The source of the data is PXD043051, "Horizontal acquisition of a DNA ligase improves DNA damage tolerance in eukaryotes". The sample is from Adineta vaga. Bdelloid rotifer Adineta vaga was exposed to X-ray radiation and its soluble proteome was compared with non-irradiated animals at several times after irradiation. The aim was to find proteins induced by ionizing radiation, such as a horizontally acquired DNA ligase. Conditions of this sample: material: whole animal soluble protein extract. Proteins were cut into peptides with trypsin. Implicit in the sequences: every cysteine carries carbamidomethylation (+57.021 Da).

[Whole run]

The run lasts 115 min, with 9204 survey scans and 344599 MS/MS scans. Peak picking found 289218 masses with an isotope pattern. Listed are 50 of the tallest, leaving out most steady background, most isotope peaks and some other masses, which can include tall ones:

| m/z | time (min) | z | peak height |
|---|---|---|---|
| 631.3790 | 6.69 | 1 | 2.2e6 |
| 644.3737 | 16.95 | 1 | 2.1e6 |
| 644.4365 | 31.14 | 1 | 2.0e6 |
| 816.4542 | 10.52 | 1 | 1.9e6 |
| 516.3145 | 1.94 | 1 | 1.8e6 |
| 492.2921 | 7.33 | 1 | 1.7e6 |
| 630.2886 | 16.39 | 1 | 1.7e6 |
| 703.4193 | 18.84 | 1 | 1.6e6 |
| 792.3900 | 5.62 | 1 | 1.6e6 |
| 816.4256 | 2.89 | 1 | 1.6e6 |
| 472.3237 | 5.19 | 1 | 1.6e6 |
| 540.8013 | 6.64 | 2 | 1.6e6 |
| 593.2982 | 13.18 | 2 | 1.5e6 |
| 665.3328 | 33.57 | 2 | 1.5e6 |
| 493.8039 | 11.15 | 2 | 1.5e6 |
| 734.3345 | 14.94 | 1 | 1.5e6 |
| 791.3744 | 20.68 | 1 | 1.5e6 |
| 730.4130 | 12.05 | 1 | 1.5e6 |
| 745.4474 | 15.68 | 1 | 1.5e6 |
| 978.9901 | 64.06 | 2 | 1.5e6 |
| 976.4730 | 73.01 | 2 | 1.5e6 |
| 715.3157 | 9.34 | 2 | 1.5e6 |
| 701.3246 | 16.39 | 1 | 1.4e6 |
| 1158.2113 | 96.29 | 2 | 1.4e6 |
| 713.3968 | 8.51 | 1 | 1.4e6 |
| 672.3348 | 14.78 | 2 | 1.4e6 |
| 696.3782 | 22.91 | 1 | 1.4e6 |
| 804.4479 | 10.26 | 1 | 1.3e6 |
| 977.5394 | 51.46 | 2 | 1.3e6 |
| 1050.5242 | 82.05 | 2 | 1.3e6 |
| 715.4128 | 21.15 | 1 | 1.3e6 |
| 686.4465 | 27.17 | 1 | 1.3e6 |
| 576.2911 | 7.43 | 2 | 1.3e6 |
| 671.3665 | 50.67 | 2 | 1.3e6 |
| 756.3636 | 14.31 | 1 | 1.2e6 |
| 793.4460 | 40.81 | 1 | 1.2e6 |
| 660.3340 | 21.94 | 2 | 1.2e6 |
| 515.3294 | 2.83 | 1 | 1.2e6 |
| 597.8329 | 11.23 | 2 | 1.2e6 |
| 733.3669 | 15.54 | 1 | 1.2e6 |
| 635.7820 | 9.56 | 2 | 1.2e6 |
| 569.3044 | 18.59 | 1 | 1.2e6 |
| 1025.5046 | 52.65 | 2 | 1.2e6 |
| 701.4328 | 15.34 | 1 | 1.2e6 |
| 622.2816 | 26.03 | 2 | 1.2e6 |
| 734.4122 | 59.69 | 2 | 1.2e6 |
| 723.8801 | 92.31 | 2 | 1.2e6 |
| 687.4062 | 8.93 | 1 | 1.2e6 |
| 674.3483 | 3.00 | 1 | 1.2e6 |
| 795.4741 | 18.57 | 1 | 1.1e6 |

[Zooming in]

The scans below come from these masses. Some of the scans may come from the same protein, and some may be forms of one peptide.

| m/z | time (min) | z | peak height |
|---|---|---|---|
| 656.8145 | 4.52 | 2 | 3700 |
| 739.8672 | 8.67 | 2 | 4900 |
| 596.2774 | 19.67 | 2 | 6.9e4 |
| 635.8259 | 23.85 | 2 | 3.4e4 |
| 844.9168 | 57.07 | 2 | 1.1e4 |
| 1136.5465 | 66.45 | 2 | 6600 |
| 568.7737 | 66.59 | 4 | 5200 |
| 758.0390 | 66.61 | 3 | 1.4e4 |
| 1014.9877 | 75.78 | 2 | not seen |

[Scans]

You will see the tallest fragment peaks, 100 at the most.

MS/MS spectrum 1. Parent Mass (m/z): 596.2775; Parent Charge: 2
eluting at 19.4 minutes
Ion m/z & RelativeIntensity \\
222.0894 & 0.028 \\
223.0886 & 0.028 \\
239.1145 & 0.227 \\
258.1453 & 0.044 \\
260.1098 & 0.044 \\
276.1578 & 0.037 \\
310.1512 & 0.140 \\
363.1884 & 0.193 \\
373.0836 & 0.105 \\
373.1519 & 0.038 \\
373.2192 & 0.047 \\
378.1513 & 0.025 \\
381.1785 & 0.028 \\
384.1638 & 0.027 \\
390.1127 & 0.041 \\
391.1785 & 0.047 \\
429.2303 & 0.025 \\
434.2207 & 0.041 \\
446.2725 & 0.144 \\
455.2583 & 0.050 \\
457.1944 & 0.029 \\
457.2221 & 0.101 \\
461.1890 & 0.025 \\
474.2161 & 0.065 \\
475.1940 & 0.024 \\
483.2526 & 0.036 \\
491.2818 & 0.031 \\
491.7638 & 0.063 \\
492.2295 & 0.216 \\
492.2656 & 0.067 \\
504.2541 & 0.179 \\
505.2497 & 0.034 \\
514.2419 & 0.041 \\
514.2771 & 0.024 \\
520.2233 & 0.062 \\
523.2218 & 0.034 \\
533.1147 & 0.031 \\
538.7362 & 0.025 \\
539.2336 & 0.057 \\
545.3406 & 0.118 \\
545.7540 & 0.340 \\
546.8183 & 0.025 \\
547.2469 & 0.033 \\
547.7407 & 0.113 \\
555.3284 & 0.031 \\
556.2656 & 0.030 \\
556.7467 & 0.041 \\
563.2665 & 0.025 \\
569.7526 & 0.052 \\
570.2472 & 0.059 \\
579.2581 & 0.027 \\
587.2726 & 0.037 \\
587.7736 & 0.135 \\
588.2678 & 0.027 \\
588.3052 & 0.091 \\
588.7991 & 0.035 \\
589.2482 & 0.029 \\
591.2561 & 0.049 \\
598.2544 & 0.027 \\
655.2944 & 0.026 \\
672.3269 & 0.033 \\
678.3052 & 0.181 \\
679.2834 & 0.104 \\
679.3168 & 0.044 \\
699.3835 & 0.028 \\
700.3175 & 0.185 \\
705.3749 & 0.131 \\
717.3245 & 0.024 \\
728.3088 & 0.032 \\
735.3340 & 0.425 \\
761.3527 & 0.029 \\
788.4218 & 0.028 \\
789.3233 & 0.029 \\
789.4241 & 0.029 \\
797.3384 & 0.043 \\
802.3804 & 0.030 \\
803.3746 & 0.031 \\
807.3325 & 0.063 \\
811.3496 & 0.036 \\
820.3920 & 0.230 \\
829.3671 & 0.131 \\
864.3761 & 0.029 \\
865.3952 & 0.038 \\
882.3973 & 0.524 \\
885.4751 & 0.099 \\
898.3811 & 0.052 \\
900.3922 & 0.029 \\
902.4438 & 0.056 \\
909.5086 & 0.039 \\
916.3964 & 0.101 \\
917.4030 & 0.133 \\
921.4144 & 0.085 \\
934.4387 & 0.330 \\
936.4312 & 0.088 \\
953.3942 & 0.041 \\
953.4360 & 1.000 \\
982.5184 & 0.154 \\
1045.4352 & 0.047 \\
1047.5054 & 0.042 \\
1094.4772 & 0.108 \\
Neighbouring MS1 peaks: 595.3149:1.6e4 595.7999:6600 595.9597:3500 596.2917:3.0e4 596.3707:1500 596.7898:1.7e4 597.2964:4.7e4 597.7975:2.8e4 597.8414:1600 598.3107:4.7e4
Peaks accounted for: 953.4360 -> y8; 882.3973 -> y7; 735.3340 -> y6; 545.7540 -> y9^2; 239.1145 -> b2; 492.2295 -> y4; 363.1884 -> y3; 700.3175 -> b6; 678.3052 -> y5; 310.1512 -> b3; 587.7736 -> parent-NH3^2; 829.3671 -> b7; 457.2221 -> b4; 916.3964 -> b8; 474.2161 -> y4-H2O; 520.2233 -> internal FGWE; 898.3811 -> b8-H2O; 391.1785 -> internal FGW; 1045.4352 -> b9; 258.1453 -> y2-H2O; 514.2419 -> b5; 373.1519 -> internal GWE; 276.1578 -> y2; 587.2726 -> parent-H2O^2; 811.3496 -> b7-H2O; 523.2218 -> b9^2; 672.3269 -> a6; 864.3761 -> y7-H2O; 717.3245 -> y6-H2O
Best match: THAFGWESEK
ID confidence: almost certain, 99%
Alternative assignments: none
Source protein: cysteine desulfurase (EDS130_LOCUS24090, A0A814UQI6, Adineta ricciae)

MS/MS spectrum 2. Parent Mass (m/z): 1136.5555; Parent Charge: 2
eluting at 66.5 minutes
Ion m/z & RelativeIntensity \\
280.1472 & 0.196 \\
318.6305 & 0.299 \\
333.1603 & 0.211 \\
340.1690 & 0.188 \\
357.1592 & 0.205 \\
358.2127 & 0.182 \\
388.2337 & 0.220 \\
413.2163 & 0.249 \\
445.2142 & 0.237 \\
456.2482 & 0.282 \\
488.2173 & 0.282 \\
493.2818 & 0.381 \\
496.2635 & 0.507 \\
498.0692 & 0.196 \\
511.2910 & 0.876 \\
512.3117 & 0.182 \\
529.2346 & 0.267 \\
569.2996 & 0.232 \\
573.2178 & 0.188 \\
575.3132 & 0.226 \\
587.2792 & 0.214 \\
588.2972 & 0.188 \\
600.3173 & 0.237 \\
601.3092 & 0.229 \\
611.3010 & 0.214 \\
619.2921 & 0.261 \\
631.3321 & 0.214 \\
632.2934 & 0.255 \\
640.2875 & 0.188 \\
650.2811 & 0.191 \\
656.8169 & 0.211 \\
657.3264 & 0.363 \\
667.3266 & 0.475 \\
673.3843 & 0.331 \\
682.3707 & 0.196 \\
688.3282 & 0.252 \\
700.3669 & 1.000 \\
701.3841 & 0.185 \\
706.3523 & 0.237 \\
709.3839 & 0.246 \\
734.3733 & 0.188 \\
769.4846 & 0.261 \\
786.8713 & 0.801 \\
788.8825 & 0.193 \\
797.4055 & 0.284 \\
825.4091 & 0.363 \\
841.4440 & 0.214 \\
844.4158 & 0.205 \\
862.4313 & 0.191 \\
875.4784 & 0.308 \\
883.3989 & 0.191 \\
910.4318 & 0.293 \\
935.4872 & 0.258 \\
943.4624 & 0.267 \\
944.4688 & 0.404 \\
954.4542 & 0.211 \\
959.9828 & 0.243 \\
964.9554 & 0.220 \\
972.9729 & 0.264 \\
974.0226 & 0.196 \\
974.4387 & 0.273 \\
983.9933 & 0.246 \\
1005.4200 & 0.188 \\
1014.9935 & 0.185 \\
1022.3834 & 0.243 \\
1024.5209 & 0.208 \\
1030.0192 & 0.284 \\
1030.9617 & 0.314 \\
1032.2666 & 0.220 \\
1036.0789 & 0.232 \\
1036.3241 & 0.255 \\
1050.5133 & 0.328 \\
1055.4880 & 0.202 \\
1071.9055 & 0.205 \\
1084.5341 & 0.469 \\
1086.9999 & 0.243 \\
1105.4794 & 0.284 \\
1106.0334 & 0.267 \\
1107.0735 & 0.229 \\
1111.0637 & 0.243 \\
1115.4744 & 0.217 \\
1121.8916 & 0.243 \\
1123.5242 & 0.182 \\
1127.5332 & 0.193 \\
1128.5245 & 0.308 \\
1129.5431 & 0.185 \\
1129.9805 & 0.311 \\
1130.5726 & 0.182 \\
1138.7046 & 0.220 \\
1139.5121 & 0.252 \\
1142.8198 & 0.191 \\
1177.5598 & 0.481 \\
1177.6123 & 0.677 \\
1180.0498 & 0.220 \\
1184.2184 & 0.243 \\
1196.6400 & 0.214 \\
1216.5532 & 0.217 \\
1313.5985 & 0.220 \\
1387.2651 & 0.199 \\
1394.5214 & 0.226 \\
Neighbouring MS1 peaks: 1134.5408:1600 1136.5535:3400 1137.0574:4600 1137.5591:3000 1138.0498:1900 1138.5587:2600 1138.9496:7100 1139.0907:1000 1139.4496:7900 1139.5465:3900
Peaks accounted for: 700.3669 -> b6; 786.8713 -> y13^2; 496.2635 -> y4; 667.3266 -> y6; 456.2482 -> b4; 943.4624 -> y8; 972.9729 -> y16^2; 1086.9999 -> y18^2; 587.2792 -> b5; 656.8169 -> y11^2; 682.3707 -> b6-H2O; 1127.5332 -> parent-H2O^2
Best match: VLDQMLPYMTHLYGNPHSR
ID confidence: highly likely, 95%
Alternative assignments: none
Source protein: cysteine desulfurase (EDS130_LOCUS24090, A0A814UQI6, Adineta ricciae)

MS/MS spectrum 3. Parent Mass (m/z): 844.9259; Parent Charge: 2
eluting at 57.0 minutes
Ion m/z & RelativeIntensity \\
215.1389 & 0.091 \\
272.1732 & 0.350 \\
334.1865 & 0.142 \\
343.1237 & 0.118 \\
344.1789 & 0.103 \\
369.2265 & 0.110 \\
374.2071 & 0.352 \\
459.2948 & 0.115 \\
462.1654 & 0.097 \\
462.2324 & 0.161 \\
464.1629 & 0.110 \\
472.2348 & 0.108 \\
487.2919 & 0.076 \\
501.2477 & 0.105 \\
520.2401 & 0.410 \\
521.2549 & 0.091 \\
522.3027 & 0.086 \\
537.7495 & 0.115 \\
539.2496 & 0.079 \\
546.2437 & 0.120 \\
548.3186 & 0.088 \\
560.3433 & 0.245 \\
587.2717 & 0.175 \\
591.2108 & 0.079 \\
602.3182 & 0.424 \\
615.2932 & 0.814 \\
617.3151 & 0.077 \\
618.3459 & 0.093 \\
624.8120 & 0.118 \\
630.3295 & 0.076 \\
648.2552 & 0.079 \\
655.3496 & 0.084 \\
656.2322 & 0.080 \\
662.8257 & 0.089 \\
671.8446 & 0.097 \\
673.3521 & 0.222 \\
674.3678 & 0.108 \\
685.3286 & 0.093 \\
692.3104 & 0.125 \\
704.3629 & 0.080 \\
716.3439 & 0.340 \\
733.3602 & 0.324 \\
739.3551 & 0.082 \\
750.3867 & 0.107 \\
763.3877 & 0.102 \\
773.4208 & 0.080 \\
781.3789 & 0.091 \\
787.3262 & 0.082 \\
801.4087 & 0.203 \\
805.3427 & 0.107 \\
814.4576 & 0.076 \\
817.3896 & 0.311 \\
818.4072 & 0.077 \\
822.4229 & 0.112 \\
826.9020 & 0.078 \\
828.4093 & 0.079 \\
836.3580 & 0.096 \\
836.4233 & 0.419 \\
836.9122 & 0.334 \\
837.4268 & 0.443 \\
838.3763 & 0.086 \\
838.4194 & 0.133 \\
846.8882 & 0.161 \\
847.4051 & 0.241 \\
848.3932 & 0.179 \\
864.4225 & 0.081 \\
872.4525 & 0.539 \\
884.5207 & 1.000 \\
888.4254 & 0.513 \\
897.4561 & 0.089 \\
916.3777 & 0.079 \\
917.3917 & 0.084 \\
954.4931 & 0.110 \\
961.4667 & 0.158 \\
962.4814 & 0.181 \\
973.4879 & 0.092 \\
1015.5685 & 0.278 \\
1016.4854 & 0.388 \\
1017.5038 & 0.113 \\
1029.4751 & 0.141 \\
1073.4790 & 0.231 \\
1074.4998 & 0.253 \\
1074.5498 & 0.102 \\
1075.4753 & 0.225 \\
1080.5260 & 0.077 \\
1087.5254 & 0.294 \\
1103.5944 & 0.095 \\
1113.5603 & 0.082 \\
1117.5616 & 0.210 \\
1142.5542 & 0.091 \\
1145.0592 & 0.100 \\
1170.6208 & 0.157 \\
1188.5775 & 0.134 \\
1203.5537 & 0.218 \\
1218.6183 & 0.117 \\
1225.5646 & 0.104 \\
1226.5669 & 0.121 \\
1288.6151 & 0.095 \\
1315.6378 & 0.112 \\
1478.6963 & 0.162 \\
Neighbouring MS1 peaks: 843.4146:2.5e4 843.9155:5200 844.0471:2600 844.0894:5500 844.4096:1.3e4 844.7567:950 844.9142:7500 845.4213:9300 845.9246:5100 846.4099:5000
Peaks accounted for: 615.2932 -> y5; 872.4525 -> b8; 888.4254 -> y8; 602.3182 -> b5; 1016.4854 -> y9; 374.2071 -> b3; 272.1732 -> y2; 716.3439 -> y6; 817.3896 -> y7; 1087.5254 -> y10; 673.3521 -> b6; 801.4087 -> b7; 1478.6963 -> y13; 459.2948 -> a4; 1315.6378 -> y12; 1074.5498 -> b10; 973.4879 -> b9; 655.3496 -> b6-H2O; 773.4208 -> a7; 487.2919 -> b4
Best match: PLYLDAQATTPMDPR
ID confidence: almost certain, 99%
Alternative assignments: none
Source protein: cysteine desulfurase (EDS130_LOCUS24090, A0A814UQI6, Adineta ricciae)

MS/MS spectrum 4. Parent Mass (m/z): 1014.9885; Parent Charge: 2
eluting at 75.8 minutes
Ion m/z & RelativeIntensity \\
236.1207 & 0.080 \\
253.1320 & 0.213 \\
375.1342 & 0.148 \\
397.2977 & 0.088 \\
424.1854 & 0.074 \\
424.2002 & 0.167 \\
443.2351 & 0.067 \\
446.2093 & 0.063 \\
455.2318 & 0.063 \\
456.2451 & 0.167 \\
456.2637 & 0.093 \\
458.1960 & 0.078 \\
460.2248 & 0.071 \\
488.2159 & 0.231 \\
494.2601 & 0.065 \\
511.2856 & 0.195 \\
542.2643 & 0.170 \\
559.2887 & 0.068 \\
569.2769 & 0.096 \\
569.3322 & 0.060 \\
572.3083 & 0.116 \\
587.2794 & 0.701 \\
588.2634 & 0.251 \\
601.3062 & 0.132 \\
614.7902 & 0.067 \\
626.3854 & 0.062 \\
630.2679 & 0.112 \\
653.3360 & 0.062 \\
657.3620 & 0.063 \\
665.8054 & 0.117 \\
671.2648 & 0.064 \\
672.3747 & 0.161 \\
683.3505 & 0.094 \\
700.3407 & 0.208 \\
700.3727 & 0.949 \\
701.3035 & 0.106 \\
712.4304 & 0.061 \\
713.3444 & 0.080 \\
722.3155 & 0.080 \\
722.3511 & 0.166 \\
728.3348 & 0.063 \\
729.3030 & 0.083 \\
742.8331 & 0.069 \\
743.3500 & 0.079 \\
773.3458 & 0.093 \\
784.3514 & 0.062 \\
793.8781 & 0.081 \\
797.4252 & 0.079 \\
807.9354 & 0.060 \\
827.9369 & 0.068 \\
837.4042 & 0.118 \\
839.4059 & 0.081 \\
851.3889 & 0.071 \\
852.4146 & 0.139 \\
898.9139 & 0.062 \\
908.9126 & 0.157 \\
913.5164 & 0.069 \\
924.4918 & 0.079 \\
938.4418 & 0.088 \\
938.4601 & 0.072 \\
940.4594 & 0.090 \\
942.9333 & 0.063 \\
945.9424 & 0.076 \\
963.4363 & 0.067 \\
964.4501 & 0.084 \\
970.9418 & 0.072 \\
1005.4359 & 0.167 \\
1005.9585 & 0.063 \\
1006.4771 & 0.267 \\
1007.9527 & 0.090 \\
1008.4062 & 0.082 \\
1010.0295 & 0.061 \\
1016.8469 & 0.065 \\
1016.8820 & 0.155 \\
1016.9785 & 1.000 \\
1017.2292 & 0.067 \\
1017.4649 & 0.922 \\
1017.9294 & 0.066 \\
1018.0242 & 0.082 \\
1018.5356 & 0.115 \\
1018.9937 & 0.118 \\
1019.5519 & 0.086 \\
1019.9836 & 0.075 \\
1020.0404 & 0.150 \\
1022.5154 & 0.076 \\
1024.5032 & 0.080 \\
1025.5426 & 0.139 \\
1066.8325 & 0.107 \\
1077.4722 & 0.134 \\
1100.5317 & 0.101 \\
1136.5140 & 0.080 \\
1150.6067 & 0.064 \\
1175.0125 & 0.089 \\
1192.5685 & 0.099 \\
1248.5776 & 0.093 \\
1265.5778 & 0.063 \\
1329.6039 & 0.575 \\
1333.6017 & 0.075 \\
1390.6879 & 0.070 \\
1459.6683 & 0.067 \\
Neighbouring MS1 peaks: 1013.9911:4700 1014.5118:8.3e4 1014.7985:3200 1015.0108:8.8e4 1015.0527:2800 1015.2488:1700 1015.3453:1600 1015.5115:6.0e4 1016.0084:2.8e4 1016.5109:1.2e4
Against scan 2, this peptide measures about 243.13 Da lighter. The peaks in common include scan 2's b4, b5 and b6. Shifted by that mass, divided by the ion's charge: that scan's y4 to 253.1320 (y2 here), y6 to 424.2002 (y4 here), y8 to 700.3407 (y6 here), y16^2 to 851.3889 (y14^2 here).
Peaks accounted for: 700.3727 -> b6; 587.2794 -> b5; 1329.6039 -> y11; 1006.4771 -> parent-NH3^2; 488.2159 -> internal LDQM; 253.1320 -> y2; 700.3407 -> y6; 424.2002 -> y4; 456.2451 -> b4; 672.3747 -> a6; 908.9126 -> y15^2; 375.1342 -> internal DQM; 837.4042 -> y7; 630.2679 -> internal PYMTH; 1192.5685 -> b10; 569.2769 -> b5-H2O; 683.3505 -> b6-NH3; 938.4418 -> y8; 713.3444 -> b12-NH3^2; 743.3500 -> internal PYMTHL; 797.4252 -> b7; 851.3889 -> y14^2; 559.2887 -> a5
Best match: VLDQMLPYMTHLYGNPH
ID confidence: almost certain, 99%
Alternative assignments: none
Source protein: cysteine desulfurase (EDS130_LOCUS24090, A0A814UQI6, Adineta ricciae)

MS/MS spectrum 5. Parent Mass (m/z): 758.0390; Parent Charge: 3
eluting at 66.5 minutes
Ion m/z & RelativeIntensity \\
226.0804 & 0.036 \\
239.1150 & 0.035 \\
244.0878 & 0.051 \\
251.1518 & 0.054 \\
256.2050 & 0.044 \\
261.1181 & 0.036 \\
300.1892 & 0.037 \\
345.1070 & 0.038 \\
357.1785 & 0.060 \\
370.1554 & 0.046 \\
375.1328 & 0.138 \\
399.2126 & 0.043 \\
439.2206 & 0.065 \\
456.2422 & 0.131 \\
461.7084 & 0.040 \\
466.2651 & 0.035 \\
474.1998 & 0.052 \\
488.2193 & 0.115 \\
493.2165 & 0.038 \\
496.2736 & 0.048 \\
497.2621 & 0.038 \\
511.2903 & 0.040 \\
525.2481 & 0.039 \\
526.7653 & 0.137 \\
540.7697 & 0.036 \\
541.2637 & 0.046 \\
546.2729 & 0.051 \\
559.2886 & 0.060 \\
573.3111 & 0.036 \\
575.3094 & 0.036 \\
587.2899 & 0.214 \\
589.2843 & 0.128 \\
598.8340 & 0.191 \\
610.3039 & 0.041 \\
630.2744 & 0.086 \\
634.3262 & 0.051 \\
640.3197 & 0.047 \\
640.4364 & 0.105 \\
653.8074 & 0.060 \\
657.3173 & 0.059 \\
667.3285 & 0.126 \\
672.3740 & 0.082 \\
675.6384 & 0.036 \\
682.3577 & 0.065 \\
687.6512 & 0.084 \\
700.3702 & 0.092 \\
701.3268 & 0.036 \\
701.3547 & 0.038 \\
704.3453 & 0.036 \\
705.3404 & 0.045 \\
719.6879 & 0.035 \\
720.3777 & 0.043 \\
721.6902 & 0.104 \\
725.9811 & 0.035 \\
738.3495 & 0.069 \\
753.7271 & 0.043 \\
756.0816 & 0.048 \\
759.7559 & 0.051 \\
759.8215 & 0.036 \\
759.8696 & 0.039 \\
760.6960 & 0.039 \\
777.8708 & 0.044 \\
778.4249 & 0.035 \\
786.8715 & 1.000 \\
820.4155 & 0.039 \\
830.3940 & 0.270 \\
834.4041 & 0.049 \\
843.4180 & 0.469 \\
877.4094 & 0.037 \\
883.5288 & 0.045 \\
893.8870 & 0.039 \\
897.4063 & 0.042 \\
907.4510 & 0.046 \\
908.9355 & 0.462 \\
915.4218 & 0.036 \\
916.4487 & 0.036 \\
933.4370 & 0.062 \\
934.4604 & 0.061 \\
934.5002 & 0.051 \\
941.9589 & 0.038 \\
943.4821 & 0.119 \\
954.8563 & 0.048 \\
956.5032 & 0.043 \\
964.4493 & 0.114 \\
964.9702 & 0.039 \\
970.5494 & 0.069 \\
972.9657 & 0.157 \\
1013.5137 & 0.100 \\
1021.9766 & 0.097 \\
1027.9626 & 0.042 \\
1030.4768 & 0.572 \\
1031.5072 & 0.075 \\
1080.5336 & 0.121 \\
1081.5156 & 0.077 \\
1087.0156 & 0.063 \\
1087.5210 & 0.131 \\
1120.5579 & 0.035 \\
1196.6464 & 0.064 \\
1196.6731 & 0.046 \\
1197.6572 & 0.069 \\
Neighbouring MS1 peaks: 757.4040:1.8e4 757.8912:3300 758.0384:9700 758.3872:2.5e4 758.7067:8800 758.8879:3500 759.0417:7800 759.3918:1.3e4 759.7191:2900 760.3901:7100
Same neutral mass as scan 2, in a different charge state and at about the same time. Recurring here: that scan's b4, b5, b6, y6, y8, y13^2, y16^2 and y18^2.
Peaks accounted for: 786.8715 -> y13^2; 1030.4768 -> y17^2; 843.4180 -> y14^2; 908.9355 -> y15^2; 830.3940 -> y7; 587.2899 -> b5; 972.9657 -> y16^2; 375.1328 -> internal DQM; 456.2422 -> b4; 1087.5210 -> y18^2 M+1; 667.3285 -> y6; 1080.5336 -> y9; 943.4821 -> y8; 488.2193 -> internal LDQM; 964.4493 -> y16-NH3^2; 1021.9766 -> y17-NH3^2; 700.3702 -> b6; 630.2744 -> internal PYMTH; 672.3740 -> a6; 738.3495 -> y12^2; 439.2206 -> b4-NH3; 682.3577 -> b6-H2O; 1087.0156 -> y18^2; 559.2886 -> a5; 357.1785 -> internal LDQ; 251.1518 -> internal HL; 834.4041 -> y14-H2O^2; 370.1554 -> internal MTH; 777.8708 -> y13-H2O^2; 399.2126 -> y3; 610.3039 -> y5; 300.1892 -> a3; 540.7697 -> y9^2; 239.1150 -> internal TH
Best match: VLDQMLPYMTHLYGNPHSR
ID confidence: almost certain, 99%
Alternative assignments: none
Source protein: cysteine desulfurase (EDS130_LOCUS24090, A0A814UQI6, Adineta ricciae)

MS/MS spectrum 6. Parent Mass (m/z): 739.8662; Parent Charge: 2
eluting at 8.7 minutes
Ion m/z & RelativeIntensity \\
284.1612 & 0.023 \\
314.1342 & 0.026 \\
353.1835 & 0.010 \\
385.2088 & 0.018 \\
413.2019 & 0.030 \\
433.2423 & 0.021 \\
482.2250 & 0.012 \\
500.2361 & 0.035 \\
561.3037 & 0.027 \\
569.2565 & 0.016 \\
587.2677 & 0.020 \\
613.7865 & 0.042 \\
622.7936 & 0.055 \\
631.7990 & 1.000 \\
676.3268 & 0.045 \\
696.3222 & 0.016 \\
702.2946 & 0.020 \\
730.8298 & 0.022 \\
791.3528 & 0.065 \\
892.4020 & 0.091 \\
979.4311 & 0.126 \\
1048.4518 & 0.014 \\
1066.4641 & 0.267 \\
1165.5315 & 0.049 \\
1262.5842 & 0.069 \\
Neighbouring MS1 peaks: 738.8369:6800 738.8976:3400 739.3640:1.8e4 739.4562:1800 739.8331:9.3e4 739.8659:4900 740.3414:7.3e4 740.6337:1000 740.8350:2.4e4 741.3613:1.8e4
Peaks accounted for: none
Best match: unassigned

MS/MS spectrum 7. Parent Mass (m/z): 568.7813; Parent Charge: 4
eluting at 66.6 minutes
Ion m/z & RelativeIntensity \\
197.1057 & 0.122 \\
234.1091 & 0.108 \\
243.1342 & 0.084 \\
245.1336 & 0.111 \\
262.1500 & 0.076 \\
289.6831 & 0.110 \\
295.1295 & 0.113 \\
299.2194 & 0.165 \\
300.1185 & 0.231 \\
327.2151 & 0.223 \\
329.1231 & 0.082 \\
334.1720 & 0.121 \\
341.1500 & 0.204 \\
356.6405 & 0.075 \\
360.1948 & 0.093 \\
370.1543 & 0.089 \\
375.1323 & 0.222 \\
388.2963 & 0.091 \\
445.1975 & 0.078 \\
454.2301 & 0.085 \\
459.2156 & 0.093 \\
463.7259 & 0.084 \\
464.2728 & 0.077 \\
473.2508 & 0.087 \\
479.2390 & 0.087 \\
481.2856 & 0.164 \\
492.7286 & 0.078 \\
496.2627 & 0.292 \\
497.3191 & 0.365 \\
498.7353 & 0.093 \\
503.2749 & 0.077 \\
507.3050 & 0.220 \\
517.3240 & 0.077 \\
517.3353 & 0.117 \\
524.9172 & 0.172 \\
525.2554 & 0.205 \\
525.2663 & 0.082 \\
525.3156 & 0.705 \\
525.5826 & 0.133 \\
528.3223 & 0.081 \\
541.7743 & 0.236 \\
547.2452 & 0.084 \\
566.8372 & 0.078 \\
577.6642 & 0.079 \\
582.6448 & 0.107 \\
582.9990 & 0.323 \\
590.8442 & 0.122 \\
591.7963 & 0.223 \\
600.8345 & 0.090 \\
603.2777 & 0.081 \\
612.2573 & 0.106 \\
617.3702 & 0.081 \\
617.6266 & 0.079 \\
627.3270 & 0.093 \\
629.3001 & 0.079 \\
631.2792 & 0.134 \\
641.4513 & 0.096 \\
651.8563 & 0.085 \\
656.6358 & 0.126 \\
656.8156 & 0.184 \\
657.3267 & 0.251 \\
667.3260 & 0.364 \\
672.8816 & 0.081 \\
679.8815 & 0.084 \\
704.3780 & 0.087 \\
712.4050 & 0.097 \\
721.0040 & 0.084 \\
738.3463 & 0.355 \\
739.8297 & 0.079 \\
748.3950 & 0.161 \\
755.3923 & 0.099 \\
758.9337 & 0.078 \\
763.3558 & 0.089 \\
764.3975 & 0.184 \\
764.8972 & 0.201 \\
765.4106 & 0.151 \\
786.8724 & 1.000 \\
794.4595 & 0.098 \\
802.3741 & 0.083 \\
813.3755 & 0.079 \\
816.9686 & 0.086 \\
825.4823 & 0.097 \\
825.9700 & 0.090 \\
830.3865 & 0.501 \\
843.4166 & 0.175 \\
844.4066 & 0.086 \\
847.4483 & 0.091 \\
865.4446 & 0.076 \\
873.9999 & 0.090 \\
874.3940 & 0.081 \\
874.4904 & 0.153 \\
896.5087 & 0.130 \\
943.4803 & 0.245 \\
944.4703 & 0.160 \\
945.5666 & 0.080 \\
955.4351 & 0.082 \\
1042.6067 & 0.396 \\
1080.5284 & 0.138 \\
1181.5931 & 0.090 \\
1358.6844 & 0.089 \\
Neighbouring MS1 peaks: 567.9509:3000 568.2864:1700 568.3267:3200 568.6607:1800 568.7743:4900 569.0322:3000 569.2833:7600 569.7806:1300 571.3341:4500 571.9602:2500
Same neutral mass as scan 2, in a different charge state and at about the same time. Recurring here: scan 2's y4, y6, y8, y11^2 and y13^2.
Peaks accounted for: 786.8724 -> y13^2; 830.3865 -> y7; 667.3260 -> y6; 738.3463 -> y12^2; 496.2627 -> y4; 943.4803 -> y8; 375.1323 -> internal DQM; 525.2554 -> y13^3 M+1; 656.8156 -> y11^2; 843.4166 -> y14^2; 524.9172 -> y13^3; 1080.5284 -> y9; 334.1720 -> y6^2; 1181.5931 -> y10; 370.1543 -> internal MTH; 479.2390 -> y4-NH3; 463.7259 -> y8-NH3^2; 813.3755 -> y7-NH3; 262.1500 -> y2
Best match: VLDQMLPYMTHLYGNPHSR
ID confidence: almost certain, 99%
Alternative assignments: none
Source protein: cysteine desulfurase (EDS130_LOCUS24090, A0A814UQI6, Adineta ricciae)

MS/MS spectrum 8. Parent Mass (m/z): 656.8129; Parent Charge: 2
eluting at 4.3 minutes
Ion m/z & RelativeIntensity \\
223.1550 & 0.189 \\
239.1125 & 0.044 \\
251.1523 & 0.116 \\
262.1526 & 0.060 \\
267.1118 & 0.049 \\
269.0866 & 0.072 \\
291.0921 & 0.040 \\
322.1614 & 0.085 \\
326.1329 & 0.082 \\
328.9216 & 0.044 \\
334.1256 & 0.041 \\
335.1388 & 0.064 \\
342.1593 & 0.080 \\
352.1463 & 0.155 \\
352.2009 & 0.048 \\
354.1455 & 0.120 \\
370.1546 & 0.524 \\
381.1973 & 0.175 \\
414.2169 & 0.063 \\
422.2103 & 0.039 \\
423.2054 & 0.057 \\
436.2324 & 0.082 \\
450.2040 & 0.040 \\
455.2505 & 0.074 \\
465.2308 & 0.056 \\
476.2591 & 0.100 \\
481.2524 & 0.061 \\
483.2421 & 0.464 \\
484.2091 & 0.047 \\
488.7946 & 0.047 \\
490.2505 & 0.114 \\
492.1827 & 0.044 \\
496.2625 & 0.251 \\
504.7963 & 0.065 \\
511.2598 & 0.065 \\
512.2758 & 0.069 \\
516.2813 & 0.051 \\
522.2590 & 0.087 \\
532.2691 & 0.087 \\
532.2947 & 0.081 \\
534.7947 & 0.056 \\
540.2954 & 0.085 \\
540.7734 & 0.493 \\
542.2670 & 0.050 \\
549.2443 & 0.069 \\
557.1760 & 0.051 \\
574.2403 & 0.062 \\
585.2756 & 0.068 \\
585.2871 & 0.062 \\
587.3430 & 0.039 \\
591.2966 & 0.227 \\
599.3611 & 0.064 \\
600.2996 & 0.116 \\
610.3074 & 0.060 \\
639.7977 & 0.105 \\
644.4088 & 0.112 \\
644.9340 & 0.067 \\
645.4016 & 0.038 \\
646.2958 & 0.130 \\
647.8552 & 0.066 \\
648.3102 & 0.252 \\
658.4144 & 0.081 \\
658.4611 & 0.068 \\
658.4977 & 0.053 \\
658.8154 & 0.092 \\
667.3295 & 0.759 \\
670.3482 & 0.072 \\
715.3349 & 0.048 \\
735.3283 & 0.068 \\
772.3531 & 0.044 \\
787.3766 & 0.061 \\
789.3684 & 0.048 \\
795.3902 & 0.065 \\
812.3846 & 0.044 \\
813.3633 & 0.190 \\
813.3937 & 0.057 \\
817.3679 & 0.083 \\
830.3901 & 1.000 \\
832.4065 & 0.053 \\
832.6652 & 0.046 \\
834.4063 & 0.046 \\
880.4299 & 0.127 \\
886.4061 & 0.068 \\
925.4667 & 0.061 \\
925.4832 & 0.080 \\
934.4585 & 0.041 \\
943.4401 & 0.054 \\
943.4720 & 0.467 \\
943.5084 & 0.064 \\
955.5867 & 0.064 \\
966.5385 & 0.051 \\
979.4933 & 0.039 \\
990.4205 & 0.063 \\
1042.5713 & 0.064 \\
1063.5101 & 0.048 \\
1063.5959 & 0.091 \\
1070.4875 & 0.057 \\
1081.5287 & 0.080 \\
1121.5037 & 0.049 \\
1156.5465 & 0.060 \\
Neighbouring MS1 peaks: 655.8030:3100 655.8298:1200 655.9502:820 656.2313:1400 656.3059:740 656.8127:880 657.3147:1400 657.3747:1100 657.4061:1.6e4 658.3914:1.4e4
Against scan 5, this peptide measures about 959.48 Da lighter. Recurring here: scan 5's y5, y6, y7, y8 and y9^2.
Peaks accounted for: 830.3901 -> y7; 667.3295 -> y6; 370.1546 -> b3; 540.7734 -> y9^2; 943.4720 -> y8; 483.2421 -> b4; 648.3102 -> parent-NH3^2; 496.2625 -> y4; 591.2966 -> y10^2; 813.3633 -> y7-NH3; 223.1550 -> internal HL-CO; 381.1973 -> y3-H2O; 352.1463 -> b3-H2O; 646.2958 -> b5; 251.1523 -> internal HL; 817.3679 -> b7; 342.1593 -> a3; 335.1388 -> internal YGN; 414.2169 -> internal HLY; 925.4667 -> y8-H2O; 262.1526 -> y2; 610.3074 -> y5; 465.2308 -> b4-H2O; 1121.5037 -> b10-NH3; 352.2009 -> internal THL; 789.3684 -> a7; 1063.5101 -> y9-NH3; 239.1125 -> internal TH; 812.3846 -> y7-H2O
Best match: MTHLYGNPHSR
ID confidence: almost certain, 99%
Alternative assignments: none
Source protein: cysteine desulfurase (EDS130_LOCUS24090, A0A814UQI6, Adineta ricciae)

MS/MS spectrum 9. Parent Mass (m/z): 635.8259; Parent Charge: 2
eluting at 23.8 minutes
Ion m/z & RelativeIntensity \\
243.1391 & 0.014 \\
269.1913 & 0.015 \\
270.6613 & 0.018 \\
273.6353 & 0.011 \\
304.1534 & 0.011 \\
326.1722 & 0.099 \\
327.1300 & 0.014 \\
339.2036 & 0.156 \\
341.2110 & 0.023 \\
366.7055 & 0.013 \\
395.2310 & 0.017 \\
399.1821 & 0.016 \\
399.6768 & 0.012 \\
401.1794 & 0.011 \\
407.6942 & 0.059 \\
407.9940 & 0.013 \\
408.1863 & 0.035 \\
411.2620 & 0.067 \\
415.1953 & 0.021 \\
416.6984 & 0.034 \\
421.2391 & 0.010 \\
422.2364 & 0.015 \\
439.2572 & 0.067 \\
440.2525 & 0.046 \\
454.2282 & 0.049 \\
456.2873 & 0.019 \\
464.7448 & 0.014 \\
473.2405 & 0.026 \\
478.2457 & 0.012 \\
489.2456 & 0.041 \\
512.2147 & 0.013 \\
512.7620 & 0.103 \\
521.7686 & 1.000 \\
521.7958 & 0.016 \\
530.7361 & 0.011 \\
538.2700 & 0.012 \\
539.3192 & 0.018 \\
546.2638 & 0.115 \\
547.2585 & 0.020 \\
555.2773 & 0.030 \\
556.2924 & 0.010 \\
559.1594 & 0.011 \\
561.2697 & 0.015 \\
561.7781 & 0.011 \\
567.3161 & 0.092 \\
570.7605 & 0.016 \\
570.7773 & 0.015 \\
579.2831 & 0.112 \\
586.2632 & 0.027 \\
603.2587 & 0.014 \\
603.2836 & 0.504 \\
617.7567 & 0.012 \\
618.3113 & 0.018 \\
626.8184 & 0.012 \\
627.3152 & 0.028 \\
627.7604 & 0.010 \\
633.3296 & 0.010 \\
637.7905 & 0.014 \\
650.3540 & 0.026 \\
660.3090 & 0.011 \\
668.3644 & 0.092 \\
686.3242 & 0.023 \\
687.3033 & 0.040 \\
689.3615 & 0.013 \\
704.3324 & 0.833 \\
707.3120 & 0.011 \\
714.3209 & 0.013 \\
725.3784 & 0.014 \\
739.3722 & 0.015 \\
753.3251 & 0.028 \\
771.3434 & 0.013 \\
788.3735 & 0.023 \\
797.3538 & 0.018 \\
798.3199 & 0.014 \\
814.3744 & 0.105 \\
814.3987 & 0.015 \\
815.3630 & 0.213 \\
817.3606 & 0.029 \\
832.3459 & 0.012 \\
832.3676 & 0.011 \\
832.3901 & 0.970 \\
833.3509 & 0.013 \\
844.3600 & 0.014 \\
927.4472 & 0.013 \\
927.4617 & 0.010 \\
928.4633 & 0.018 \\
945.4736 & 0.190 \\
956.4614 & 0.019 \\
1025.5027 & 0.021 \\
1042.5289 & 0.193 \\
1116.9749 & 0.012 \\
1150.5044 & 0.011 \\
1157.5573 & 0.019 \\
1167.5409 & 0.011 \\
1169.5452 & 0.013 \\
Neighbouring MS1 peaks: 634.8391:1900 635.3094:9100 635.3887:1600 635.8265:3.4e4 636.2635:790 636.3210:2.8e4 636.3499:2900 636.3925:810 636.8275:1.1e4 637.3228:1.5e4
Peaks accounted for: 521.7686 -> y10^2; 832.3901 -> y8; 704.3324 -> y7; 603.2836 -> y6; 815.3630 -> y8-NH3; 1042.5289 -> y10; 945.4736 -> y9; 339.2036 -> internal PIQ; 546.2638 -> y5; 579.2831 -> y11^2; 814.3744 -> y8-H2O; 512.7620 -> y10-H2O^2; 326.1722 -> b3; 668.3644 -> b6; 567.3161 -> b5; 439.2572 -> b4; 411.2620 -> a4; 407.6942 -> y8-H2O^2; 454.2282 -> internal DPIQ; 440.2525 -> internal PIQT; 489.2456 -> y4; 687.3033 -> y7-NH3; 408.1863 -> y8-NH3^2; 416.6984 -> y8^2; 627.3152 -> parent-NH3^2; 586.2632 -> y6-NH3; 473.2405 -> y9^2; 650.3540 -> b6-H2O; 686.3242 -> y7-H2O; 415.1953 -> y3-NH3; 1025.5027 -> y10-NH3; 1157.5573 -> y11; 928.4633 -> y9-NH3; 539.3192 -> a5; 570.7605 -> y11-NH3^2; 725.3784 -> b7; 626.8184 -> parent-H2O^2; 421.2391 -> b4-H2O; 927.4617 -> y9-H2O
Best match: LDPIQTGGGQER
ID confidence: almost certain, 99%
Alternative assignments: none
Source protein: cysteine desulfurase (EDS130_LOCUS24090, A0A814UQI6, Adineta ricciae)

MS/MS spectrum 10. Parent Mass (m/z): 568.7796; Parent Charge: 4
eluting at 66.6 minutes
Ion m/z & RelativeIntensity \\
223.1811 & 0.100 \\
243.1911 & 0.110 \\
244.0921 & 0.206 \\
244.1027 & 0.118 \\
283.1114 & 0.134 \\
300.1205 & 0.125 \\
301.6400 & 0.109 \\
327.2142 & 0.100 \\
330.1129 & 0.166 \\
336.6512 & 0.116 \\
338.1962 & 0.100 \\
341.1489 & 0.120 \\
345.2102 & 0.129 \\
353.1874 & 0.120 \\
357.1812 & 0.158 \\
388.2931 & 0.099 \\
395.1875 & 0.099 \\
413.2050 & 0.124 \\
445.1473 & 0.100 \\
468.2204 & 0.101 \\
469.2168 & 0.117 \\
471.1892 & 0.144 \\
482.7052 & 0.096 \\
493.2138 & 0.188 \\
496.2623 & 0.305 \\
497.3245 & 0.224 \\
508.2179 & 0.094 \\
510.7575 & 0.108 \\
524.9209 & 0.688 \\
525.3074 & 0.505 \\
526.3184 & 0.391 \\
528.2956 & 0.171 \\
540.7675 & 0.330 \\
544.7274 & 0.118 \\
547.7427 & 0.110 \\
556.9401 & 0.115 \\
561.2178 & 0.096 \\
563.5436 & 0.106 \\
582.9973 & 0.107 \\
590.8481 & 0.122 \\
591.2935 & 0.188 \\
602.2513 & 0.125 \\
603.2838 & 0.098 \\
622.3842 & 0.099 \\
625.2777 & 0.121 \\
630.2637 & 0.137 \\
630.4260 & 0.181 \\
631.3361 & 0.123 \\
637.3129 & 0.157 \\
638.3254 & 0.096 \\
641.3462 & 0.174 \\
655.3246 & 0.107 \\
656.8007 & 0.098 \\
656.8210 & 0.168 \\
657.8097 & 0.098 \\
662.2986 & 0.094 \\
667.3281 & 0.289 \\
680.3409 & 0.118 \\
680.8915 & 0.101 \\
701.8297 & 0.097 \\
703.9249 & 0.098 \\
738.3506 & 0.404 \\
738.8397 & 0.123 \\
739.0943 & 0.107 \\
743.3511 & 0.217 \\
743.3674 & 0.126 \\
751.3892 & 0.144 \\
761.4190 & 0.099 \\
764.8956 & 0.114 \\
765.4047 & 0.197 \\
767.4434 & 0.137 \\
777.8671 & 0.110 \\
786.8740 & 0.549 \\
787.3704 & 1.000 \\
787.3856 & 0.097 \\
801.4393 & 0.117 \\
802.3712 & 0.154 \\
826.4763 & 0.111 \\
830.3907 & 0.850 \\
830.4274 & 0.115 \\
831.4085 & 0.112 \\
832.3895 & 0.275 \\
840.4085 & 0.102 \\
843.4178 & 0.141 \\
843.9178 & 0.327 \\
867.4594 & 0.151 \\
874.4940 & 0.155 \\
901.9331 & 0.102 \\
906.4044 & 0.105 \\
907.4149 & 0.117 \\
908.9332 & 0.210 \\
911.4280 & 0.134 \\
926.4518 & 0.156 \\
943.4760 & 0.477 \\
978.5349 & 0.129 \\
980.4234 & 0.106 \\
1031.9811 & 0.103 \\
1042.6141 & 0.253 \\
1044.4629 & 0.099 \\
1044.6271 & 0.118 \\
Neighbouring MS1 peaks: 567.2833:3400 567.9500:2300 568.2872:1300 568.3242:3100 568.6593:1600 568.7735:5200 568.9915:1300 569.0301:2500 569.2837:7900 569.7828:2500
The same neutral mass as scan 5, at another charge and at about the same time. Shared peaks include that scan's y6, y7, y8, y9^2, y12^2, y13^2, y14^2 and y15^2.
Peaks accounted for: 787.3704 -> y13^2 M+1; 830.3907 -> y7; 524.9209 -> y13^3; 786.8740 -> y13^2; 943.4760 -> y8; 738.3506 -> y12^2; 540.7675 -> y9^2; 496.2623 -> y4; 667.3281 -> y6; 743.3511 -> internal PYMTHL; 908.9332 -> y15^2; 493.2138 -> internal PYMT; 591.2935 -> y10^2; 656.8210 -> y11^2; 926.4518 -> y8-NH3; 843.4178 -> y14^2; 777.8671 -> y13-H2O^2; 656.8007 -> b11-NH3^2
Best match: VLDQMLPYMTHLYGNPHSR
ID confidence: almost certain, 99%
Alternative assignments: none
Source protein: cysteine desulfurase (EDS130_LOCUS24090, A0A814UQI6, Adineta ricciae)

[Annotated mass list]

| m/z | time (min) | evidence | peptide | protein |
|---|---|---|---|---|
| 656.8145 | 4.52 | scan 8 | MTHLYGNPHSR | cysteine desulfurase (A0A814UQI6) |
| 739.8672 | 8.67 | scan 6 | unknown | - |
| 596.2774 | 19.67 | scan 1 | THAFGWESEK | cysteine desulfurase (A0A814UQI6) |
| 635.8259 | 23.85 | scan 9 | LDPIQTGGGQER | cysteine desulfurase (A0A814UQI6) |
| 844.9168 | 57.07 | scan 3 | PLYLDAQATTPMDPR | cysteine desulfurase (A0A814UQI6) |
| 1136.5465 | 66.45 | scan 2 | VLDQMLPYMTHLYGNPHSR | cysteine desulfurase (A0A814UQI6) |
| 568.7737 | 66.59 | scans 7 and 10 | VLDQMLPYMTHLYGNPHSR | cysteine desulfurase (A0A814UQI6) |
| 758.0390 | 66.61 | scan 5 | VLDQMLPYMTHLYGNPHSR | cysteine desulfurase (A0A814UQI6) |
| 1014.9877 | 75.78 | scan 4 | VLDQMLPYMTHLYGNPH | cysteine desulfurase (A0A814UQI6) |

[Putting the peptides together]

- Scans 1, 2, 3, 4, 5, 7, 8, 9 and 10: 6 peptides of cysteine desulfurase (EDS130_LOCUS24090, A0A814UQI6, Adineta ricciae). These scans cover residues 57-100 and 277-288 of its 533 residues.